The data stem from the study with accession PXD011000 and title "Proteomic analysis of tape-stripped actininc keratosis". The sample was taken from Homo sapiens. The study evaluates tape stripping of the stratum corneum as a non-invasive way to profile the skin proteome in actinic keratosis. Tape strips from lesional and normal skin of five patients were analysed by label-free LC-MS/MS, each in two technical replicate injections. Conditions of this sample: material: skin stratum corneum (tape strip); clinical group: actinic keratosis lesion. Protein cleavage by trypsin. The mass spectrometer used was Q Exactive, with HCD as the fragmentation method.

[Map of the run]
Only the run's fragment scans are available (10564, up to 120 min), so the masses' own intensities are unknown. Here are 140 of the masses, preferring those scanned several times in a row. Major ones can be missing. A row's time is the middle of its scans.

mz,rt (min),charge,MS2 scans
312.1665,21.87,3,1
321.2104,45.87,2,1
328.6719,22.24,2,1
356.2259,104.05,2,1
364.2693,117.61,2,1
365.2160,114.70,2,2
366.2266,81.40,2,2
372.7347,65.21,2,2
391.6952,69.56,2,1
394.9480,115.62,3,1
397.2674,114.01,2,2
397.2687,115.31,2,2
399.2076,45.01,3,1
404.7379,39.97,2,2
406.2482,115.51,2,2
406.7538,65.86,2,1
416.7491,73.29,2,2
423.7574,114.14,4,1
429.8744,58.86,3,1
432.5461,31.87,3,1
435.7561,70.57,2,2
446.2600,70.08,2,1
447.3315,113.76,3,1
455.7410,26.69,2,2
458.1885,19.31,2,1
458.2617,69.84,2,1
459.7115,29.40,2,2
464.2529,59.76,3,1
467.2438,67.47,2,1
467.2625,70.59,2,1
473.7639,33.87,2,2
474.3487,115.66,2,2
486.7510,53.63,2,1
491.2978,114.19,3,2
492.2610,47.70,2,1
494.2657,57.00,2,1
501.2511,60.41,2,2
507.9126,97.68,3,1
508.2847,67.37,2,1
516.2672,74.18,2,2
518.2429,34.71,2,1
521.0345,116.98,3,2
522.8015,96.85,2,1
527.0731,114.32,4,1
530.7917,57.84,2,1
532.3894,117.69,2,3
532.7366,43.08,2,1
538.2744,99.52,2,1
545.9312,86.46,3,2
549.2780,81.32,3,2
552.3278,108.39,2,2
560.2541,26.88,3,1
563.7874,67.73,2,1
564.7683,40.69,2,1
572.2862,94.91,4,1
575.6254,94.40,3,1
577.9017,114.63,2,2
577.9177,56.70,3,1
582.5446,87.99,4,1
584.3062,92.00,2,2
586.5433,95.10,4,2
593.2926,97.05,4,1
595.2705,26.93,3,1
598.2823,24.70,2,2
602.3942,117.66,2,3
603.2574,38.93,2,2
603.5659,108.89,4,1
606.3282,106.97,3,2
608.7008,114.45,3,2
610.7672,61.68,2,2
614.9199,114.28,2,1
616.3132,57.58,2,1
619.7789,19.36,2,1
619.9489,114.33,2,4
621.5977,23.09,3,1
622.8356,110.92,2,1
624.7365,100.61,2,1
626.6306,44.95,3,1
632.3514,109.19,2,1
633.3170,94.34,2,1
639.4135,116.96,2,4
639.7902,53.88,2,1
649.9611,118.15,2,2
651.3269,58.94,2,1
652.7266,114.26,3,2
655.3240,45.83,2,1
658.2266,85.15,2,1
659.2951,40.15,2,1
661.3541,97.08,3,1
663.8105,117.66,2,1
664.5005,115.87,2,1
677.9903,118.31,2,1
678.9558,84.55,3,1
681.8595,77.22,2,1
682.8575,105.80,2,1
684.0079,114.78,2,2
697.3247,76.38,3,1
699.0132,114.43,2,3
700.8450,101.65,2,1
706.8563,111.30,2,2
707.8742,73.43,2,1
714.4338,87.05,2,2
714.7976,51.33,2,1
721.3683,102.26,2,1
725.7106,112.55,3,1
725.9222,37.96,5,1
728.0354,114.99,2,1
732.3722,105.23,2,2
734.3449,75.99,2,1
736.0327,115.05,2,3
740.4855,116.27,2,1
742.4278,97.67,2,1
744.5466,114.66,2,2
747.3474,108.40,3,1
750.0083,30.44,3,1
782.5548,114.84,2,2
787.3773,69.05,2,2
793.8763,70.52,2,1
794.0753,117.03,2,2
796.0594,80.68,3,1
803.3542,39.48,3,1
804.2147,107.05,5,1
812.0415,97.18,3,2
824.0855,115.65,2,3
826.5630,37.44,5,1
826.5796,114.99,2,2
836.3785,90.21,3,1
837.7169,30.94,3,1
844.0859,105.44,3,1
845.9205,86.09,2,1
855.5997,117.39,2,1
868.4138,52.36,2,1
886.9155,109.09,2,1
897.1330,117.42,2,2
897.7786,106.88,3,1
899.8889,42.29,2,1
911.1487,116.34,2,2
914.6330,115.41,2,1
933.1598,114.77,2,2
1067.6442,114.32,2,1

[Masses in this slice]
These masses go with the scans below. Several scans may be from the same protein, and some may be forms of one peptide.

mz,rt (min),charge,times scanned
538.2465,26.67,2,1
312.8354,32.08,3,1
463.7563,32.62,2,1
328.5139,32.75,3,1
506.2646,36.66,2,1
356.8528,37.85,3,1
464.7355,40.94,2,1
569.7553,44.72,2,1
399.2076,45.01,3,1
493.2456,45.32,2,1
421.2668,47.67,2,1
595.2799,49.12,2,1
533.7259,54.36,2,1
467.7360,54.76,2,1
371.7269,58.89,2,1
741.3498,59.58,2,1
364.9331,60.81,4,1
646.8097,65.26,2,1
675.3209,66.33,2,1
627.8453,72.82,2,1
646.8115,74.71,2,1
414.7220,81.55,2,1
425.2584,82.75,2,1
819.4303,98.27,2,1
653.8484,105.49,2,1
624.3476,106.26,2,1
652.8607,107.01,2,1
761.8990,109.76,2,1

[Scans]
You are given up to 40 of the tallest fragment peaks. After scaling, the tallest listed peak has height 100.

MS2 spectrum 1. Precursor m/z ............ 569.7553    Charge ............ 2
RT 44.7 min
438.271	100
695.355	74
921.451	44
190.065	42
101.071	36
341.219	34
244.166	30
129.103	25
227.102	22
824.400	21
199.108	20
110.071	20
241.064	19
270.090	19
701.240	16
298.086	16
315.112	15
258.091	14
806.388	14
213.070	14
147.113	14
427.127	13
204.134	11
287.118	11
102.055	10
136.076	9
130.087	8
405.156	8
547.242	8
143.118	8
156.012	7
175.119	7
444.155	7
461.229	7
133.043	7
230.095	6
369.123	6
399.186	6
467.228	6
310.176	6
Assigned peaks: 147.113 y(1) | 244.166 y(2) | 341.219 y(3) | 438.271 y(4) | 695.355 y(6) | 824.400 y(7) | 921.451 y(8) | 461.229 y(8)^2+ | 315.112 b(2) | 444.155 b(3) | 701.240 b(5) | 129.103 y(1)-H2O | 130.087 y(1)-NH3 | 806.388 y(7)-H2O | 190.065 a(1) | 287.118 a(2) | 199.108 int. PE-CO | 227.102 int. PE | 230.095 int. PC(+57.02)-CO | 258.091 int. PC(+57.02) | 102.055 imm. E | 133.043 imm. C(cam)
First choice: (+57.02)-C(+57.02)PEPC(+57.02)PPPK
Match probability: 90%
Protein: Small proline-rich protein 2E (SPRR2E, P22531) (or a close relative)

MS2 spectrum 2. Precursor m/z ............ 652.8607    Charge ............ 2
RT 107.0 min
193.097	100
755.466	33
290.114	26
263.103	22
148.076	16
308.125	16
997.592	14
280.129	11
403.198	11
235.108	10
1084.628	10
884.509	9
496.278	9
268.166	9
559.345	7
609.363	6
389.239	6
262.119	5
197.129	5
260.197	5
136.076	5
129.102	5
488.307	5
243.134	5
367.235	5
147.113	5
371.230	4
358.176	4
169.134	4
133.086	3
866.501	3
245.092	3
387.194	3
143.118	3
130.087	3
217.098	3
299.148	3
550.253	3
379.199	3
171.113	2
Assigned peaks: 147.113 y(1) | 260.197 y(2) | 389.239 y(3) | 488.307 y(4) | 559.345 y(5) | 755.466 y(7) | 884.509 y(8) | 997.592 y(9) | 1084.628 y(10) | 308.125 b(2) | 550.253 b(4) | 129.102 y(1)-H2O | 130.087 y(1)-NH3 | 371.230 y(3)-H2O | 866.501 y(8)-H2O | 290.114 b(2)-H2O | 403.198 b(3)-H2O | 193.097 a(1) | 280.129 a(2) | 143.118 int. VA-CO | 169.134 int. PV-CO | 171.113 int. VA | 197.129 int. PV | 243.134 int. LE | 268.166 int. PVA | 367.235 int. PVAV | 496.278 int. PVAVE | 609.363 int. PVAVEL | 136.076 imm. Y
First choice: (+57.02)-YSLEPVAVELK
Match probability: 85%
Protein: Phosphoglycerate kinase 1 (PGK1, P00558)

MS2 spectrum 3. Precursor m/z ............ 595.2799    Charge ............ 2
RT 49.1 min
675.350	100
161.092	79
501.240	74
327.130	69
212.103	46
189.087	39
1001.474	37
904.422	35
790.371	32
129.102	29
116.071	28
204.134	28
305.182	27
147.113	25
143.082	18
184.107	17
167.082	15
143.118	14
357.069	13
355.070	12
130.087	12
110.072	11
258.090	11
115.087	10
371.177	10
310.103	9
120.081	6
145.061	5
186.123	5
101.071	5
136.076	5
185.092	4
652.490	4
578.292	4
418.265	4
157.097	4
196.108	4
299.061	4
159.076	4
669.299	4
Assigned peaks: 147.113 y(1) | 204.134 y(2) | 305.182 y(3) | 418.265 y(4) | 578.292 y(5) | 675.350 y(6) | 790.371 y(7) | 904.422 y(8) | 1001.474 y(9) | 501.240 y(9)^2+ | 189.087 b(2) | 129.102 y(1)-H2O | 130.087 y(1)-NH3 | 186.123 y(2)-H2O | 161.092 a(2) | 157.097 int. SP-CO | 159.076 int. TG | 167.082 int. SP-H2O | 184.107 int. PN-CO | 185.092 int. SP | 212.103 int. PN | 258.090 int. PC(+57.02) | 327.130 int. PND | 371.177 int. PC(+57.02)L
First choice: TSPNDPC(+57.02)LTGK
Match probability: 99%
Protein: Corneodesmosin (CDSN, Q15517)

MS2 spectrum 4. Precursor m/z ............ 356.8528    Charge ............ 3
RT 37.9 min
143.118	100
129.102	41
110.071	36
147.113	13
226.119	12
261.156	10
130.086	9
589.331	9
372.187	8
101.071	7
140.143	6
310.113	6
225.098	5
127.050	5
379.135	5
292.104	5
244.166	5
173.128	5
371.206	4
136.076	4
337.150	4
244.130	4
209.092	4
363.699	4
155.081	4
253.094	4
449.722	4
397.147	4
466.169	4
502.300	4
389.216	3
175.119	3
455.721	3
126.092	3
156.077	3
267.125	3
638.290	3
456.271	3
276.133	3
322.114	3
Assigned peaks: 147.113 y(1) | 261.156 y(2) | 389.216 y(3) | 502.300 y(4) | 589.331 y(5) | 363.699 y(6)^2+ | 449.722 y(8)^2+ | 129.102 y(1)-H2O | 130.086 y(1)-NH3 | 244.130 y(2)-NH3 | 371.206 y(3)-H2O | 372.187 y(3)-NH3 | 143.118 a(1) | 225.098 int. HS | 253.094 int. DH | 310.113 int. GDH | 397.147 int. GDHS | 101.071 imm. Q | 110.071 imm. H
First choice: (+57.02)-LGDHSLQNK
Match probability: 70%
Protein: Kallikrein-8 (KLK8, O60259), if the peptide is right

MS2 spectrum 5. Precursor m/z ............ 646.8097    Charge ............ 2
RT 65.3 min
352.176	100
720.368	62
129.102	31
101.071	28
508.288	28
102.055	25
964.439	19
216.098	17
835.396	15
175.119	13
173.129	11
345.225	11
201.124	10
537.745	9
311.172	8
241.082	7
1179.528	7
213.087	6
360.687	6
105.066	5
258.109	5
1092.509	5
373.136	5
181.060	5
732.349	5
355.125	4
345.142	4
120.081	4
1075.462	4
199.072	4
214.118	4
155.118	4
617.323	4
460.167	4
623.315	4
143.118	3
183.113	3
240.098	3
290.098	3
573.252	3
Assigned peaks: 175.119 y(1) | 345.225 y(3) | 508.288 y(4) | 623.315 y(5) | 720.368 y(6) | 360.687 y(6)^2+ | 835.396 y(7) | 964.439 y(8) | 1179.528 y(10) | 201.124 b(2) | 573.252 b(5) | 352.176 y(6)-NH3^2+ | 1075.462 y(9)-NH3 | 537.745 y(9)-H2O^2+ | 183.113 b(2)-H2O | 311.172 b(3)-H2O | 173.129 a(2) | 213.087 int. DP | 216.098 int. SQ | 240.098 int. QE-H2O | 258.109 int. QE | 345.142 int. SQE | 355.125 int. QED-H2O | 373.136 int. QED | 460.167 int. SQED | 101.071 imm. Q | 102.055 imm. E
First choice: LSQEDPDYGIR
Match probability: 99%
Protein: Catalase (CAT, P04040)

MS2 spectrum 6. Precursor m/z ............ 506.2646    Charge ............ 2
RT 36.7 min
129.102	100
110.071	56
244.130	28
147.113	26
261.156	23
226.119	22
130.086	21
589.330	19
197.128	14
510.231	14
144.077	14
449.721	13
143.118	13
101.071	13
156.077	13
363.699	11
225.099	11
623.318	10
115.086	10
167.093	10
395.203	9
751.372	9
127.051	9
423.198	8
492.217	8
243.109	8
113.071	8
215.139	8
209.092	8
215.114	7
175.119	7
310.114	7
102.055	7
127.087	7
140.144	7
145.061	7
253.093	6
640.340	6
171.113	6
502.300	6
Assigned peaks: 147.113 y(1) | 261.156 y(2) | 502.300 y(4) | 589.330 y(5) | 363.699 y(6)^2+ | 449.721 y(8)^2+ | 171.113 b(2) | 423.198 b(4) | 510.231 b(5) | 623.318 b(6) | 751.372 b(7) | 129.102 y(1)-H2O | 130.086 y(1)-NH3 | 244.130 y(2)-NH3 | 492.217 b(5)-H2O | 143.118 a(2) | 395.203 a(4) | 215.114 int. QN-CO | 225.099 int. HS | 243.109 int. QN | 253.093 int. DH | 310.114 int. GDH | 101.071 imm. Q | 110.071 imm. H
First choice: LGDHSLQNK
Match probability: 99%
Protein: Kallikrein-8 (KLK8, O60259)

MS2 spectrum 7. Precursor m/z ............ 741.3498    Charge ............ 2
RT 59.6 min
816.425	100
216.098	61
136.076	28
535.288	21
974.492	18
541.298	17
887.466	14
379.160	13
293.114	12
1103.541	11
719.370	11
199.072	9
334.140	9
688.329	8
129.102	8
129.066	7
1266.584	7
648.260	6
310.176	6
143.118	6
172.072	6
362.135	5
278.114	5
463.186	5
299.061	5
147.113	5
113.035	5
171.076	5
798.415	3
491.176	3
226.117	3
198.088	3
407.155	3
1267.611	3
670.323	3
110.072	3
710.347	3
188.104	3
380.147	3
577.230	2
Assigned peaks: 147.113 y(1) | 310.176 y(2) | 535.288 y(4) | 719.370 y(6) | 816.425 y(7) | 887.466 y(8) | 974.492 y(9) | 1103.541 y(10) | 1266.584 y(11) | 216.098 b(2) | 379.160 b(3) | 129.102 y(1)-H2O | 798.415 y(7)-H2O | 198.088 b(2)-H2O | 199.072 b(2)-NH3 | 362.135 b(3)-NH3 | 491.176 b(4)-NH3 | 577.230 b(5)-H2O | 648.260 b(6)-H2O | 188.104 a(2) | 226.117 int. PQ | 278.114 int. NY | 293.114 int. YE | 380.147 int. YES | 407.155 int. NYE | 670.323 int. PPSPQY | 136.076 imm. Y
First choice: TNYESAPPSPQYK
Match probability: 99%
Protein: Gamma-glutamylcyclotransferase (GGCT, O75223)

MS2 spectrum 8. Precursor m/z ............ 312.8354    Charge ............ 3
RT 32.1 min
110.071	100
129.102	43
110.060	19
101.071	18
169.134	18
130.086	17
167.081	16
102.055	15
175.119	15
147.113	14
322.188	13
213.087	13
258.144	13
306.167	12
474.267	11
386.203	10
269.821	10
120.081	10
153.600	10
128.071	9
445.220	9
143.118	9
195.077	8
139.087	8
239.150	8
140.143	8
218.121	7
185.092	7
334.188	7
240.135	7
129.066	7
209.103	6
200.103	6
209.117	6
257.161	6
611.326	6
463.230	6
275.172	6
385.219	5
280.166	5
Assigned peaks: 147.113 y(1) | 275.172 y(2) | 474.267 y(4) | 611.326 y(5) | 306.167 y(5)^2+ | 213.087 b(2) | 463.230 b(4) | 129.102 y(1)-H2O | 130.086 y(1)-NH3 | 257.161 y(2)-H2O | 258.144 y(2)-NH3 | 385.219 y(3)-H2O | 386.203 y(3)-NH3 | 195.077 b(2)-H2O | 445.220 b(4)-H2O | 128.071 a(1) | 185.092 a(2) | 200.103 int. AQ | 209.103 int. HA | 322.188 int. IHA | 101.071 imm. Q | 102.055 imm. E | 110.071 imm. H
First choice: (+26.02)-EGIHAQQK
Match probability: 85%
Protein: Alpha-S1-casein (CSN1S1, P02662, Bos taurus), a common contaminant

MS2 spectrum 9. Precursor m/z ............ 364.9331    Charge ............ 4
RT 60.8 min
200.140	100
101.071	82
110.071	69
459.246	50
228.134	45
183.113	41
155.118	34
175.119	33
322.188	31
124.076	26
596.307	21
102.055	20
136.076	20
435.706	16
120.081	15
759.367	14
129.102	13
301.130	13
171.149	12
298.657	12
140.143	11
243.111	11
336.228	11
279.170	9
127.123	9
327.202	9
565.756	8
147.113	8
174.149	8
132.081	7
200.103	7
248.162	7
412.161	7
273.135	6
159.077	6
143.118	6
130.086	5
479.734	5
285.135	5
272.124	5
Assigned peaks: 175.119 y(1) | 322.188 y(2) | 459.246 y(3) | 596.307 y(4) | 298.657 y(4)^2+ | 759.367 y(5) | 479.734 y(7)^2+ | 565.756 y(9)^2+ | 228.134 b(2) | 327.202 b(3) | 435.706 y(6)-NH3^2+ | 101.071 a(1) | 200.140 a(2) | 200.103 int. AQ | 272.124 int. VGD | 273.135 int. YH-CO | 285.135 int. HF | 301.130 int. YH | 110.071 imm. H | 120.081 imm. F | 136.076 imm. Y
First choice: (+57.02)-AVVGDAQYHHFR
Match probability: 70%
Protein: Galectin-7 (LGALS7, P47929), if the peptide is right

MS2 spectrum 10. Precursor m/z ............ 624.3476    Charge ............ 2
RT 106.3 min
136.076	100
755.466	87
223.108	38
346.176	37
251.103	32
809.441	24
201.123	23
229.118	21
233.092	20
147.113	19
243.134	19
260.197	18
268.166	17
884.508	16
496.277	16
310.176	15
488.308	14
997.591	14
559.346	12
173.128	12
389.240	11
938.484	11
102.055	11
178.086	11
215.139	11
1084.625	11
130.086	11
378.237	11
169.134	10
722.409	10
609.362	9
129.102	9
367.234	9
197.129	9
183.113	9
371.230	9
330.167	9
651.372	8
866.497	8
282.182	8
Relative to scan 2, the neutral mass is about 57.03 Da lighter. The peaks in common include that scan's y(2), y(3), y(4), y(5), y(7), y(8), y(9) and y(10). Moved by the same mass: that scan's b(2) to 251.103.
Assigned peaks: 147.113 y(1) | 260.197 y(2) | 389.240 y(3) | 488.308 y(4) | 559.346 y(5) | 755.466 y(7) | 378.237 y(7)^2+ | 884.508 y(8) | 997.591 y(9) | 1084.625 y(10) | 251.103 b(2) | 129.102 y(1)-H2O | 130.086 y(1)-NH3 | 371.230 y(3)-H2O | 866.497 y(8)-H2O | 233.092 b(2)-H2O | 346.176 b(3)-H2O | 223.108 a(2) | 169.134 int. PV-CO | 173.128 int. SL-CO | 183.113 int. SL-H2O | 197.129 int. PV | 201.123 int. SL | 215.139 int. LE-CO | 229.118 int. VE | 243.134 int. LE | 268.166 int. PVA | 330.167 int. SLE | 367.234 int. PVAV | 496.277 int. PVAVE | 609.362 int. PVAVEL | 102.055 imm. E | 136.076 imm. Y
First choice: YSLEPVAVELK
Match probability: 99%
Protein: Phosphoglycerate kinase 1 (PGK1, P00558)

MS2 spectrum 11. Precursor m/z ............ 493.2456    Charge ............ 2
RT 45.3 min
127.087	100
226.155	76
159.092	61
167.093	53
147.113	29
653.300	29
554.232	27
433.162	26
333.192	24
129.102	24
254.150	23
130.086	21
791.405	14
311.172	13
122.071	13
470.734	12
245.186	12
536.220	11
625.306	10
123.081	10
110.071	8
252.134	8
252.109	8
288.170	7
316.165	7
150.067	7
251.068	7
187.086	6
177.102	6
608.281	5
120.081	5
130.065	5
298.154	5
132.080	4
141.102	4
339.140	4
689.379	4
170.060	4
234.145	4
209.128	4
Assigned peaks: 147.113 y(1) | 333.192 y(2) | 791.405 y(7) | 252.109 b(2) | 339.140 b(3) | 554.232 b(5) | 653.300 b(6) | 129.102 y(1)-H2O | 130.086 y(1)-NH3 | 316.165 y(2)-NH3 | 536.220 b(5)-H2O | 167.093 a(1) | 625.306 a(6) | 110.071 imm. H | 159.092 imm. W
First choice: (+57.02)-HGSSQVWK
Match probability: 70%
Other candidates: H(+57.02)GSSQVWK, probability 20%
Protein: Filaggrin-2 (FLG2, Q5D862)

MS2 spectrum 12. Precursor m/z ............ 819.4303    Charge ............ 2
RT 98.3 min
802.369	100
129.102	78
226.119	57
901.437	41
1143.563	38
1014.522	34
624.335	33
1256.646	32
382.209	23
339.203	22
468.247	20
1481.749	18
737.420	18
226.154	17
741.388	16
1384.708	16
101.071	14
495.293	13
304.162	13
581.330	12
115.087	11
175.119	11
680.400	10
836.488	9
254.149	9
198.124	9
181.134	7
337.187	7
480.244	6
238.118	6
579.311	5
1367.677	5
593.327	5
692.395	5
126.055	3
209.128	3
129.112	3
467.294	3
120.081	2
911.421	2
Assigned peaks: 175.119 y(1) | 304.162 y(2) | 802.369 y(7) | 901.437 y(8) | 1014.522 y(9) | 1143.563 y(10) | 1256.646 y(11) | 1384.708 y(12) | 1481.749 y(13) | 741.388 y(13)^2+ | 254.149 b(2) | 382.209 b(3) | 495.293 b(4) | 624.335 b(5) | 737.420 b(6) | 836.488 b(7) | 1367.677 y(12)-NH3 | 129.102 a(1) | 226.154 a(2) | 467.294 a(4) | 198.124 int. PQ-CO | 226.119 int. PQ | 339.203 int. PQL | 468.247 int. PQLE | 581.330 int. PQLEI | 680.400 int. PQLEIV | 101.071 imm. Q | 129.112 imm. R
First choice: (+57.02)-VPQLEIVPNSAEER
Match probability: 85%
Protein: Alpha-S1-casein (CSN1S1, P02662, Bos taurus), a common contaminant

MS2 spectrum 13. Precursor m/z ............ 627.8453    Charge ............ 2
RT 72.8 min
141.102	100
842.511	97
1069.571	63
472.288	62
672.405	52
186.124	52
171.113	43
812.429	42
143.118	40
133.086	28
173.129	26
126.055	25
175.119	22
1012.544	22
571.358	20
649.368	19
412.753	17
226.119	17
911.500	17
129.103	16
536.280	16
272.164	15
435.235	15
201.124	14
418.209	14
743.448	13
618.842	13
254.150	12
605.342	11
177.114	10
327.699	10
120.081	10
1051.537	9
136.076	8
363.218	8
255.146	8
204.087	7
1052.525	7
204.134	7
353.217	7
Assigned peaks: 175.119 y(1) | 435.235 y(3) | 536.280 y(4) | 649.368 y(5) | 812.429 y(6) | 911.500 y(7) | 1012.544 y(8) | 1069.571 y(9) | 186.124 b(1) | 418.209 y(3)-NH3 | 226.119 b(2)-NH3 | 618.842 precursor-H2O^2+ | 136.076 imm. Y
First choice: (+57.02)-KGTVYLTPYR
Match probability: 80%
Other candidates: K(+57.02)GTVYLTPYR, probability 10%
Protein: WW domain-binding protein 2 (WBP2, Q969T9)

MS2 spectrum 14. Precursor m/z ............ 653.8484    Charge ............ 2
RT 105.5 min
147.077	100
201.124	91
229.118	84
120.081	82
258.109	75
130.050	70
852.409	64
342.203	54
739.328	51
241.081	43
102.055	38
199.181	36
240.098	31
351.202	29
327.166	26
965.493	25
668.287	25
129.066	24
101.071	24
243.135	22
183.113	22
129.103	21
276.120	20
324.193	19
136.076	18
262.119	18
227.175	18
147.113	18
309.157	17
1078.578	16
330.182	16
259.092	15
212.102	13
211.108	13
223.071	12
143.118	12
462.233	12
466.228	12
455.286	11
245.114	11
Assigned peaks: 147.113 y(1) | 351.202 y(3) | 466.228 y(4) | 668.287 y(6) | 739.328 y(7) | 852.409 y(8) | 965.493 y(9) | 1078.578 y(10) | 229.118 b(2) | 342.203 b(3) | 455.286 b(4) | 129.103 y(1)-H2O | 211.108 b(2)-H2O | 324.193 b(3)-H2O | 102.055 a(1) | 201.124 a(2) | 199.181 int. LI-CO | 227.175 int. LI | 120.081 imm. F
First choice: EVLIIASDDGFK
Match probability: 99%
Protein: Galectin-7 (LGALS7, P47929)

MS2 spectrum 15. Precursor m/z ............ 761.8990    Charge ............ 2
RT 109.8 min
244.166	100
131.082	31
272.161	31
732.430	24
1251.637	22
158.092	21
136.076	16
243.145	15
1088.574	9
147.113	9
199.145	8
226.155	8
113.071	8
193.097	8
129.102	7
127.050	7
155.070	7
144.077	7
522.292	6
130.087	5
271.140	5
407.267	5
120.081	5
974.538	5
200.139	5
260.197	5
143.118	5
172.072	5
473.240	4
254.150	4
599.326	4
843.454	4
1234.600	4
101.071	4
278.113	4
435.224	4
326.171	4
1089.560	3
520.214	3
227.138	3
Assigned peaks: 147.113 y(1) | 260.197 y(2) | 407.267 y(3) | 522.292 y(4) | 732.430 y(6) | 974.538 y(8) | 1088.574 y(9) | 1251.637 y(10) | 272.161 b(2) | 435.224 b(3) | 129.102 y(1)-H2O | 130.087 y(1)-NH3 | 843.454 y(7)-NH3 | 1234.600 y(10)-NH3 | 254.150 b(2)-H2O | 131.082 a(1) | 244.166 a(2) | 278.113 int. YN | 326.171 int. PID | 473.240 int. PIDF | 520.214 int. YNNQ | 101.071 imm. Q | 120.081 imm. F | 136.076 imm. Y
First choice: (+57.02)-TLYNNQPIDFLK
Match probability: 65%
Protein: Bleomycin hydrolase (BLMH, Q13867), if the peptide is right

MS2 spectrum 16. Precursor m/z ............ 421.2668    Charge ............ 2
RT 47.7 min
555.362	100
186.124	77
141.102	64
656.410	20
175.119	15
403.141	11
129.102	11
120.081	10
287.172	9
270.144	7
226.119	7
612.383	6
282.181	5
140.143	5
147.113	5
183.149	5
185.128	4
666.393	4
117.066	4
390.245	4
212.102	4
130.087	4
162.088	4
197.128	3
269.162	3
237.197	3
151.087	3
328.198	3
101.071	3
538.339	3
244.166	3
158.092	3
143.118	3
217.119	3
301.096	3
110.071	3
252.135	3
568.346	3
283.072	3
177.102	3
Assigned peaks: 175.119 y(1) | 555.362 y(5) | 656.410 y(6) | 186.124 b(1) | 287.172 b(2) | 568.346 b(5) | 158.092 y(1)-NH3 | 328.198 y(3)-NH3 | 538.339 y(5)-NH3 | 269.162 b(2)-H2O | 270.144 b(2)-NH3 | 185.128 int. IA | 282.181 int. PIA
First choice: (+57.02)-KTPIAVR
Match probability: 70%
Other candidates: K(+57.02)TPIAVR, probability 15%
Protein: Catalase (CAT, P04040)

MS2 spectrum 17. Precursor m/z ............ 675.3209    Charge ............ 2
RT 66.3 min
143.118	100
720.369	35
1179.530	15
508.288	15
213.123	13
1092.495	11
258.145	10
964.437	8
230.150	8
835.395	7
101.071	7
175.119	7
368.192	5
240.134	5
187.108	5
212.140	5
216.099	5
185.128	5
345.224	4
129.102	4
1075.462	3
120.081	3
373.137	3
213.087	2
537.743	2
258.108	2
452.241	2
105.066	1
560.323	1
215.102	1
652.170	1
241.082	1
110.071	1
Compared with scan 5, the neutral mass is about 57.02 Da heavier. Shared peaks include scan 5's y(1), y(3), y(4), y(6), y(7), y(8) and y(10). Shifted by that mass: that scan's b(2) to 258.145.
Assigned peaks: 175.119 y(1) | 345.224 y(3) | 508.288 y(4) | 720.369 y(6) | 835.395 y(7) | 964.437 y(8) | 1092.495 y(9) | 1179.530 y(10) | 258.145 b(2) | 1075.462 y(9)-NH3 | 537.743 y(9)-H2O^2+ | 240.134 b(2)-H2O | 368.192 b(3)-H2O | 143.118 a(1) | 230.150 a(2) | 213.087 int. DP | 216.099 int. SQ | 258.108 int. QE | 373.137 int. QED | 101.071 imm. Q
First choice: (+57.02)-LSQEDPDYGIR
Match probability: 85%
Protein: Catalase (CAT, P04040)

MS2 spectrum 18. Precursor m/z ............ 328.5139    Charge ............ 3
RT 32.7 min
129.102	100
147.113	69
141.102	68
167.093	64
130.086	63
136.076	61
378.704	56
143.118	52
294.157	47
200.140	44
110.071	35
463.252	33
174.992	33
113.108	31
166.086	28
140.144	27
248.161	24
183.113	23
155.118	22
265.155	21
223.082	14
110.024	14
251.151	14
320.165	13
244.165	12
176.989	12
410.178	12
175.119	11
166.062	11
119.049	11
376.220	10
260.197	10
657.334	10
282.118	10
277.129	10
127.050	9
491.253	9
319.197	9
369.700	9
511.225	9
Assigned peaks: 147.113 y(1) | 248.161 y(2) | 319.197 y(3) | 376.220 y(4) | 463.252 y(5) | 657.334 y(6) | 378.704 y(7)^2+ | 129.102 y(1)-H2O | 130.086 y(1)-NH3 | 320.165 y(6)-H2O^2+ | 369.700 y(7)-H2O^2+ | 200.140 a(2) | 410.178 int. H(+57.02)SGA | 110.071 imm. H
First choice: NLVH(+57.02)SGATK
Match probability: 90%
Protein: Bleomycin hydrolase (BLMH, Q13867)

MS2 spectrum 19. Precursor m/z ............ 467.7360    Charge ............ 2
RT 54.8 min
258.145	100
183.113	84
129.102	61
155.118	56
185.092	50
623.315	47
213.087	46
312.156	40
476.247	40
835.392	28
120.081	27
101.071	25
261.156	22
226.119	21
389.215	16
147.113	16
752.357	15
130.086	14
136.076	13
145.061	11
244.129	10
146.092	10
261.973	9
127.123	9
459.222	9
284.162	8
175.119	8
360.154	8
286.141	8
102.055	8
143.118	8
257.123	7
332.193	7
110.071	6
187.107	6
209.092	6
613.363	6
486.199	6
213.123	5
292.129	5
Assigned peaks: 147.113 y(1) | 261.156 y(2) | 332.193 y(3) | 389.215 y(4) | 476.247 y(5) | 623.315 y(6) | 752.357 y(7) | 183.113 b(2) | 312.156 b(3) | 459.222 b(4) | 129.102 y(1)-H2O | 130.086 y(1)-NH3 | 244.129 y(2)-NH3 | 155.118 a(2) | 284.162 a(3) | 145.061 int. SG | 292.129 int. FSG | 102.055 imm. E | 120.081 imm. F
First choice: (+26.02)-VGEFSGANK
Match probability: 70%
Protein: Thioredoxin (TXN, P10599), if the peptide is right

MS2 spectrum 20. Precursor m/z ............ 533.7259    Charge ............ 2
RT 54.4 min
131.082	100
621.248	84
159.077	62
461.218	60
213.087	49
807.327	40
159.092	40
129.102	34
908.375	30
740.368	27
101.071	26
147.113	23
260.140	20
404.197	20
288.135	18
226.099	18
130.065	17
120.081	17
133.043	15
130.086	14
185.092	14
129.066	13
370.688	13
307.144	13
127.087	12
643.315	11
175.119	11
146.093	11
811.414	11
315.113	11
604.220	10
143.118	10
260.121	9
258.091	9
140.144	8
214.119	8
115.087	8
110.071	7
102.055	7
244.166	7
Assigned peaks: 147.113 y(1) | 307.144 y(2) | 404.197 y(3) | 461.218 y(4) | 621.248 y(5) | 807.327 y(6) | 908.375 y(7) | 159.077 b(2) | 260.121 b(3) | 129.102 y(1)-H2O | 130.086 y(1)-NH3 | 604.220 y(5)-NH3 | 131.082 a(2) | 258.091 int. PC(+57.02) | 260.140 int. TW-CO | 288.135 int. TW | 315.113 int. C(+57.02)GP | 133.043 imm. C(cam) | 159.092 imm. W
First choice: SATWC(+57.02)GPC(+57.02)K
Match probability: 99%
Protein: Thioredoxin (TXN, P10599)

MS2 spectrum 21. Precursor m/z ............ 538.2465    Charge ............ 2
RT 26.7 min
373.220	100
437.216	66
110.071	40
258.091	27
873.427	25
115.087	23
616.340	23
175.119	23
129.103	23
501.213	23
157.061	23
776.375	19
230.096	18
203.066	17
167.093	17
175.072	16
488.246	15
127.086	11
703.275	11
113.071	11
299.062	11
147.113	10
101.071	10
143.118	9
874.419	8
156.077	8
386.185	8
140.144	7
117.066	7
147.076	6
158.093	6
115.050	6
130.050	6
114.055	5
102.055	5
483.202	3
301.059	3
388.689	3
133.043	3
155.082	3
Assigned peaks: 175.119 y(1) | 373.220 y(3) | 488.246 y(4) | 616.340 y(5) | 776.375 y(6) | 388.689 y(6)^2+ | 873.427 y(7) | 437.216 y(7)^2+ | 203.066 b(2) | 703.275 b(6) | 158.093 y(1)-NH3 | 175.072 a(2) | 230.096 int. PC(+57.02)-CO | 258.091 int. PC(+57.02) | 386.185 int. PC(+57.02)K | 501.213 int. DPC(+57.02)K | 133.043 imm. C(cam)
First choice: SDPC(+57.02)KDPTR
Match probability: 99%
Protein: Corneodesmosin (CDSN, Q15517)

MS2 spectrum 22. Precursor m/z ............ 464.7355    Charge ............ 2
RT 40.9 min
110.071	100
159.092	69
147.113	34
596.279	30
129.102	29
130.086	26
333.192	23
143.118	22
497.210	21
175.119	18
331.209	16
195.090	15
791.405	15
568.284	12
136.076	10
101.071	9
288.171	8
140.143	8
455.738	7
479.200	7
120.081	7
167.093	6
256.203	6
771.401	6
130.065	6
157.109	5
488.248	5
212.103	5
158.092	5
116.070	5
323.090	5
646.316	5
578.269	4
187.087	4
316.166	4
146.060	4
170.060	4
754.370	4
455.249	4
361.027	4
Assigned peaks: 147.113 y(1) | 333.192 y(2) | 791.405 y(7) | 195.090 b(2) | 497.210 b(5) | 596.279 b(6) | 129.102 y(1)-H2O | 130.086 y(1)-NH3 | 316.166 y(2)-NH3 | 479.200 b(5)-H2O | 578.269 b(6)-H2O | 167.093 a(2) | 568.284 a(6) | 101.071 imm. Q | 110.071 imm. H | 159.092 imm. W
First choice: HGSSQVWK
Match probability: 99%
Protein: Filaggrin-2 (FLG2, Q5D862)

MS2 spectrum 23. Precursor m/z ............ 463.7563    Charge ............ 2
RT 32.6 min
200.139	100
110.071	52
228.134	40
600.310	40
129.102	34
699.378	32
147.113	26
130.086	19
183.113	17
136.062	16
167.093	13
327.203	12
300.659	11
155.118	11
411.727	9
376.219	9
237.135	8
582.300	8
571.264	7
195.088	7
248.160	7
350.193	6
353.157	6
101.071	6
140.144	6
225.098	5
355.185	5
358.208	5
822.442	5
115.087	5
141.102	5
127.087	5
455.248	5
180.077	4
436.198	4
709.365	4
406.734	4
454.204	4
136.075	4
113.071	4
Compared with scan 18, the neutral mass is about 57.02 Da lighter. The peaks in common include that scan's y(1), y(2) and y(4). Shifted by that mass, divided by the ion's charge: scan 18's y(6) to 600.310, y(7)^2+ to 350.193.
Assigned peaks: 147.113 y(1) | 248.160 y(2) | 376.219 y(4) | 600.310 y(6) | 300.659 y(6)^2+ | 699.378 y(7) | 350.193 y(7)^2+ | 406.734 y(8)^2+ | 228.134 b(2) | 327.203 b(3) | 129.102 y(1)-H2O | 130.086 y(1)-NH3 | 358.208 y(4)-H2O | 582.300 y(6)-H2O | 200.139 a(2) | 455.248 precursor-NH3^2+ | 225.098 int. HS | 237.135 int. VH | 353.157 int. HSGA | 110.071 imm. H
First choice: NLVHSGATK
Match probability: 99%
Protein: Bleomycin hydrolase (BLMH, Q13867)

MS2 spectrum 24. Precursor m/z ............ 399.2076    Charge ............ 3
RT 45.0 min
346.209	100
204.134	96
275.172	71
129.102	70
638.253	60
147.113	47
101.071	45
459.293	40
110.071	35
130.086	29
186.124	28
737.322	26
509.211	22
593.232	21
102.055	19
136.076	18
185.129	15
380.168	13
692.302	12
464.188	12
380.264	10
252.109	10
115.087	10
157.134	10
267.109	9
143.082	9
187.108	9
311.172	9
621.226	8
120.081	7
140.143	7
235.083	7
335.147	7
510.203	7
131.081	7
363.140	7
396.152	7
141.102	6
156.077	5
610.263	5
Assigned peaks: 147.113 y(1) | 204.134 y(2) | 275.172 y(3) | 346.209 y(4) | 459.293 y(5) | 380.168 b(3) | 509.211 b(4) | 638.253 b(5) | 737.322 b(6) | 129.102 y(1)-H2O | 130.086 y(1)-NH3 | 186.124 y(2)-H2O | 187.108 y(2)-NH3 | 363.140 b(3)-NH3 | 621.226 b(5)-NH3 | 101.071 a(1) | 115.087 int. AA-CO | 143.082 int. AA | 157.134 int. LA-CO | 185.129 int. LA | 252.109 int. NH | 267.109 int. HE | 396.152 int. HEE | 102.055 imm. E | 110.071 imm. H
First choice: (+57.02)-ANHEEVLAAGK
Match probability: 65%
Other candidates: ANH(+57.02)EEVLAAGK, probability 10%
Protein: Purine nucleoside phosphorylase (PNP, P00491), if the peptide is right

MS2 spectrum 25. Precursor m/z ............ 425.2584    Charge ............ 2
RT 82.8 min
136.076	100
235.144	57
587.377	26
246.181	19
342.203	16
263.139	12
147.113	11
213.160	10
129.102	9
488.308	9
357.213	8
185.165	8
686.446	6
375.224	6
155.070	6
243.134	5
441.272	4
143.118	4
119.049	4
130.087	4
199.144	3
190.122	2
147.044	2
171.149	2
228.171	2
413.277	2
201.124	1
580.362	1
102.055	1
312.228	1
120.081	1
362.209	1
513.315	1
Assigned peaks: 147.113 y(1) | 246.181 y(2) | 375.224 y(3) | 488.308 y(4) | 587.377 y(5) | 686.446 y(6) | 263.139 b(2) | 362.209 b(3) | 129.102 y(1)-H2O | 130.087 y(1)-NH3 | 228.171 y(2)-H2O | 357.213 y(3)-H2O | 235.144 a(2) | 171.149 int. VV-CO | 185.165 int. VI-CO | 199.144 int. VV | 213.160 int. VI | 243.134 int. IE | 312.228 int. VVI | 342.203 int. VIE | 441.272 int. VVIE | 102.055 imm. E | 136.076 imm. Y
First choice: YVVIEVK
Match probability: 99%
Protein: Gamma-glutamylcyclotransferase (GGCT, O75223)

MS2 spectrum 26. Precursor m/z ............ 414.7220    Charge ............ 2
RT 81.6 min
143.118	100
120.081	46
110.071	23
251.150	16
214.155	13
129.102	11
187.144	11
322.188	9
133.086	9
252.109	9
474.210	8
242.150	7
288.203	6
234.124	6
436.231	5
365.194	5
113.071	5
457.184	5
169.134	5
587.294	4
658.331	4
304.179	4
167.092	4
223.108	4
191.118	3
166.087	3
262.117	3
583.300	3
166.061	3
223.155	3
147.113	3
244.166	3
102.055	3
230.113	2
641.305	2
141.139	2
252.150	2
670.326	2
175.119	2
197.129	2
Assigned peaks: 223.108 y(2) | 474.210 y(4) | 587.294 y(5) | 658.331 y(6) | 242.150 b(2) | 457.184 y(4)-NH3 | 641.305 y(6)-NH3 | 143.118 a(1) | 214.155 a(2) | 223.155 int. LH-CO | 234.124 int. NF-CO | 251.150 int. LH | 252.109 int. HN | 262.117 int. NF | 322.188 int. ALH | 365.194 int. LHN | 436.231 int. ALHN | 110.071 imm. H | 120.081 imm. F
First choice: (+57.02)-LALHNFG
Match probability: 65%
Protein: Nuclear transport factor 2 (NUTF2, P61970), if the peptide is right

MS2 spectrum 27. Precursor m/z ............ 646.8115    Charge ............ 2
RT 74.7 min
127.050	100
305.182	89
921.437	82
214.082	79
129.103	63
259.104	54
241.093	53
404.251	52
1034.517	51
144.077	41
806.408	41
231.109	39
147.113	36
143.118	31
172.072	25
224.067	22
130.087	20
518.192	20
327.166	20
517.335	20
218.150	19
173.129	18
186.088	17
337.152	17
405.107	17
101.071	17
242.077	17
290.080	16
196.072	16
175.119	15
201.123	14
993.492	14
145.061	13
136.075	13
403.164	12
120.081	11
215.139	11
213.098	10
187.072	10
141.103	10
Assigned peaks: 147.113 y(1) | 218.150 y(2) | 305.182 y(3) | 404.251 y(4) | 517.335 y(5) | 806.408 y(7) | 921.437 y(8) | 1034.517 y(9) | 172.072 b(1) | 259.104 b(2) | 129.103 y(1)-H2O | 130.087 y(1)-NH3 | 201.123 y(2)-NH3 | 241.093 b(2)-H2O | 242.077 b(2)-NH3 | 144.077 a(1) | 231.109 a(2) | 290.080 int. C(+57.02)E | 403.164 int. C(+57.02)EI | 405.107 int. DC(+57.02)E | 518.192 int. LDC(+57.02)E
First choice: (+57.02)-NSLDC(+57.02)EIVSAK
Match probability: 85%
Protein: Adenylyl cyclase-associated protein 1 (CAP1, Q01518)

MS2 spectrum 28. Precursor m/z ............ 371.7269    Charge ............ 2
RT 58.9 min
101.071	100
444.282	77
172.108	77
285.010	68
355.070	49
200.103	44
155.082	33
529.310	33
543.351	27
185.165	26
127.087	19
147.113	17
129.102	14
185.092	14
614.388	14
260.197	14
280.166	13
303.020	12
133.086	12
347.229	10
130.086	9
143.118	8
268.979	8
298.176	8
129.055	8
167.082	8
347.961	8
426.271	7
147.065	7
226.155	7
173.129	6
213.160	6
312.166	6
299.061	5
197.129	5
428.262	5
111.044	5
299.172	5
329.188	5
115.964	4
Assigned peaks: 147.113 y(1) | 260.197 y(2) | 347.229 y(3) | 444.282 y(4) | 543.351 y(5) | 614.388 y(6) | 200.103 b(2) | 299.172 b(3) | 129.102 y(1)-H2O | 130.086 y(1)-NH3 | 426.271 y(4)-H2O | 101.071 a(1) | 172.108 a(2) | 167.082 int. PS-H2O | 185.092 int. PS | 197.129 int. VP | 280.166 int. PSI-H2O | 298.176 int. PSI
First choice: (+57.02)-AAVPSIK
Match probability: 85%
Protein: Phosphoglycerate kinase 1 (PGK1, P00558)

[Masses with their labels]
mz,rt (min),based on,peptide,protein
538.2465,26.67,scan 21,SDPC(+57.02)KDPTR,CDSN
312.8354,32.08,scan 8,(+26.02)-EGIHAQQK,"CSN1S1 of Bos taurus, a contaminant"
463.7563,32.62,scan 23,NLVHSGATK,BLMH
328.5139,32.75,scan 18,NLVH(+57.02)SGATK,BLMH
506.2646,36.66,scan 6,LGDHSLQNK,KLK8
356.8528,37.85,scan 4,(+57.02)-LGDHSLQNK (uncertain),"KLK8, if the peptide is right"
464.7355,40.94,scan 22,HGSSQVWK,FLG2
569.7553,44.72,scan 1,(+57.02)-C(+57.02)PEPC(+57.02)PPPK,SPRR2E (or a close relative)
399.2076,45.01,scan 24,(+57.02)-ANHEEVLAAGK (uncertain),"PNP, if the peptide is right"
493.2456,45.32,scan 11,(+57.02)-HGSSQVWK (site uncertain),FLG2
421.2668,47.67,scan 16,(+57.02)-KTPIAVR (site uncertain),CAT
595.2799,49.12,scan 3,TSPNDPC(+57.02)LTGK,CDSN
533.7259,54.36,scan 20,SATWC(+57.02)GPC(+57.02)K,TXN
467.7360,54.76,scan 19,(+26.02)-VGEFSGANK (uncertain),"TXN, if the peptide is right"
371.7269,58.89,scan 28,(+57.02)-AAVPSIK,PGK1
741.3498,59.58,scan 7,TNYESAPPSPQYK,GGCT
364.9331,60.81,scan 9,(+57.02)-AVVGDAQYHHFR (uncertain),"LGALS7, if the peptide is right"
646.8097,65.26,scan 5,LSQEDPDYGIR,CAT
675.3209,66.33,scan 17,(+57.02)-LSQEDPDYGIR,CAT
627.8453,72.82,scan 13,(+57.02)-KGTVYLTPYR (site uncertain),WBP2
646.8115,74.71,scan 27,(+57.02)-NSLDC(+57.02)EIVSAK,CAP1
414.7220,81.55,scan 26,(+57.02)-LALHNFG (uncertain),"NUTF2, if the peptide is right"
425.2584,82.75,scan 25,YVVIEVK,GGCT
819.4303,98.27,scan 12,(+57.02)-VPQLEIVPNSAEER,"CSN1S1 of Bos taurus, a contaminant"
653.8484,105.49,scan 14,EVLIIASDDGFK,LGALS7
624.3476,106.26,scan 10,YSLEPVAVELK,PGK1
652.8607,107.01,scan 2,(+57.02)-YSLEPVAVELK,PGK1
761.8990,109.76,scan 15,(+57.02)-TLYNNQPIDFLK (uncertain),"BLMH, if the peptide is right"

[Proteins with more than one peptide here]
- Scans 2, 10 and 28: 2 peptides of Phosphoglycerate kinase 1 (PGK1, P00558). These scans cover residues 42-48 and 76-86 of its 417 residues.
- Scans 3 and 21: 2 peptides of Corneodesmosin (CDSN, Q15517). These scans cover residues 39-47 and 49-59 of its 529 residues.
- Scans 5, 16 and 17: 2 peptides of Catalase (CAT, P04040). These scans cover residues 106-112 and 253-263 of its 527 residues.
- Scans 7 and 25: 2 peptides of Gamma-glutamylcyclotransferase (GGCT, O75223). These scans cover residues 105-111 and 128-140 of its 188 residues.
- Scans 8 and 12: 2 peptides of Alpha-S1-casein (CSN1S1, P02662, Bos taurus), a common contaminant. These scans cover residues 121-134 and 140-147 of its 214 residues.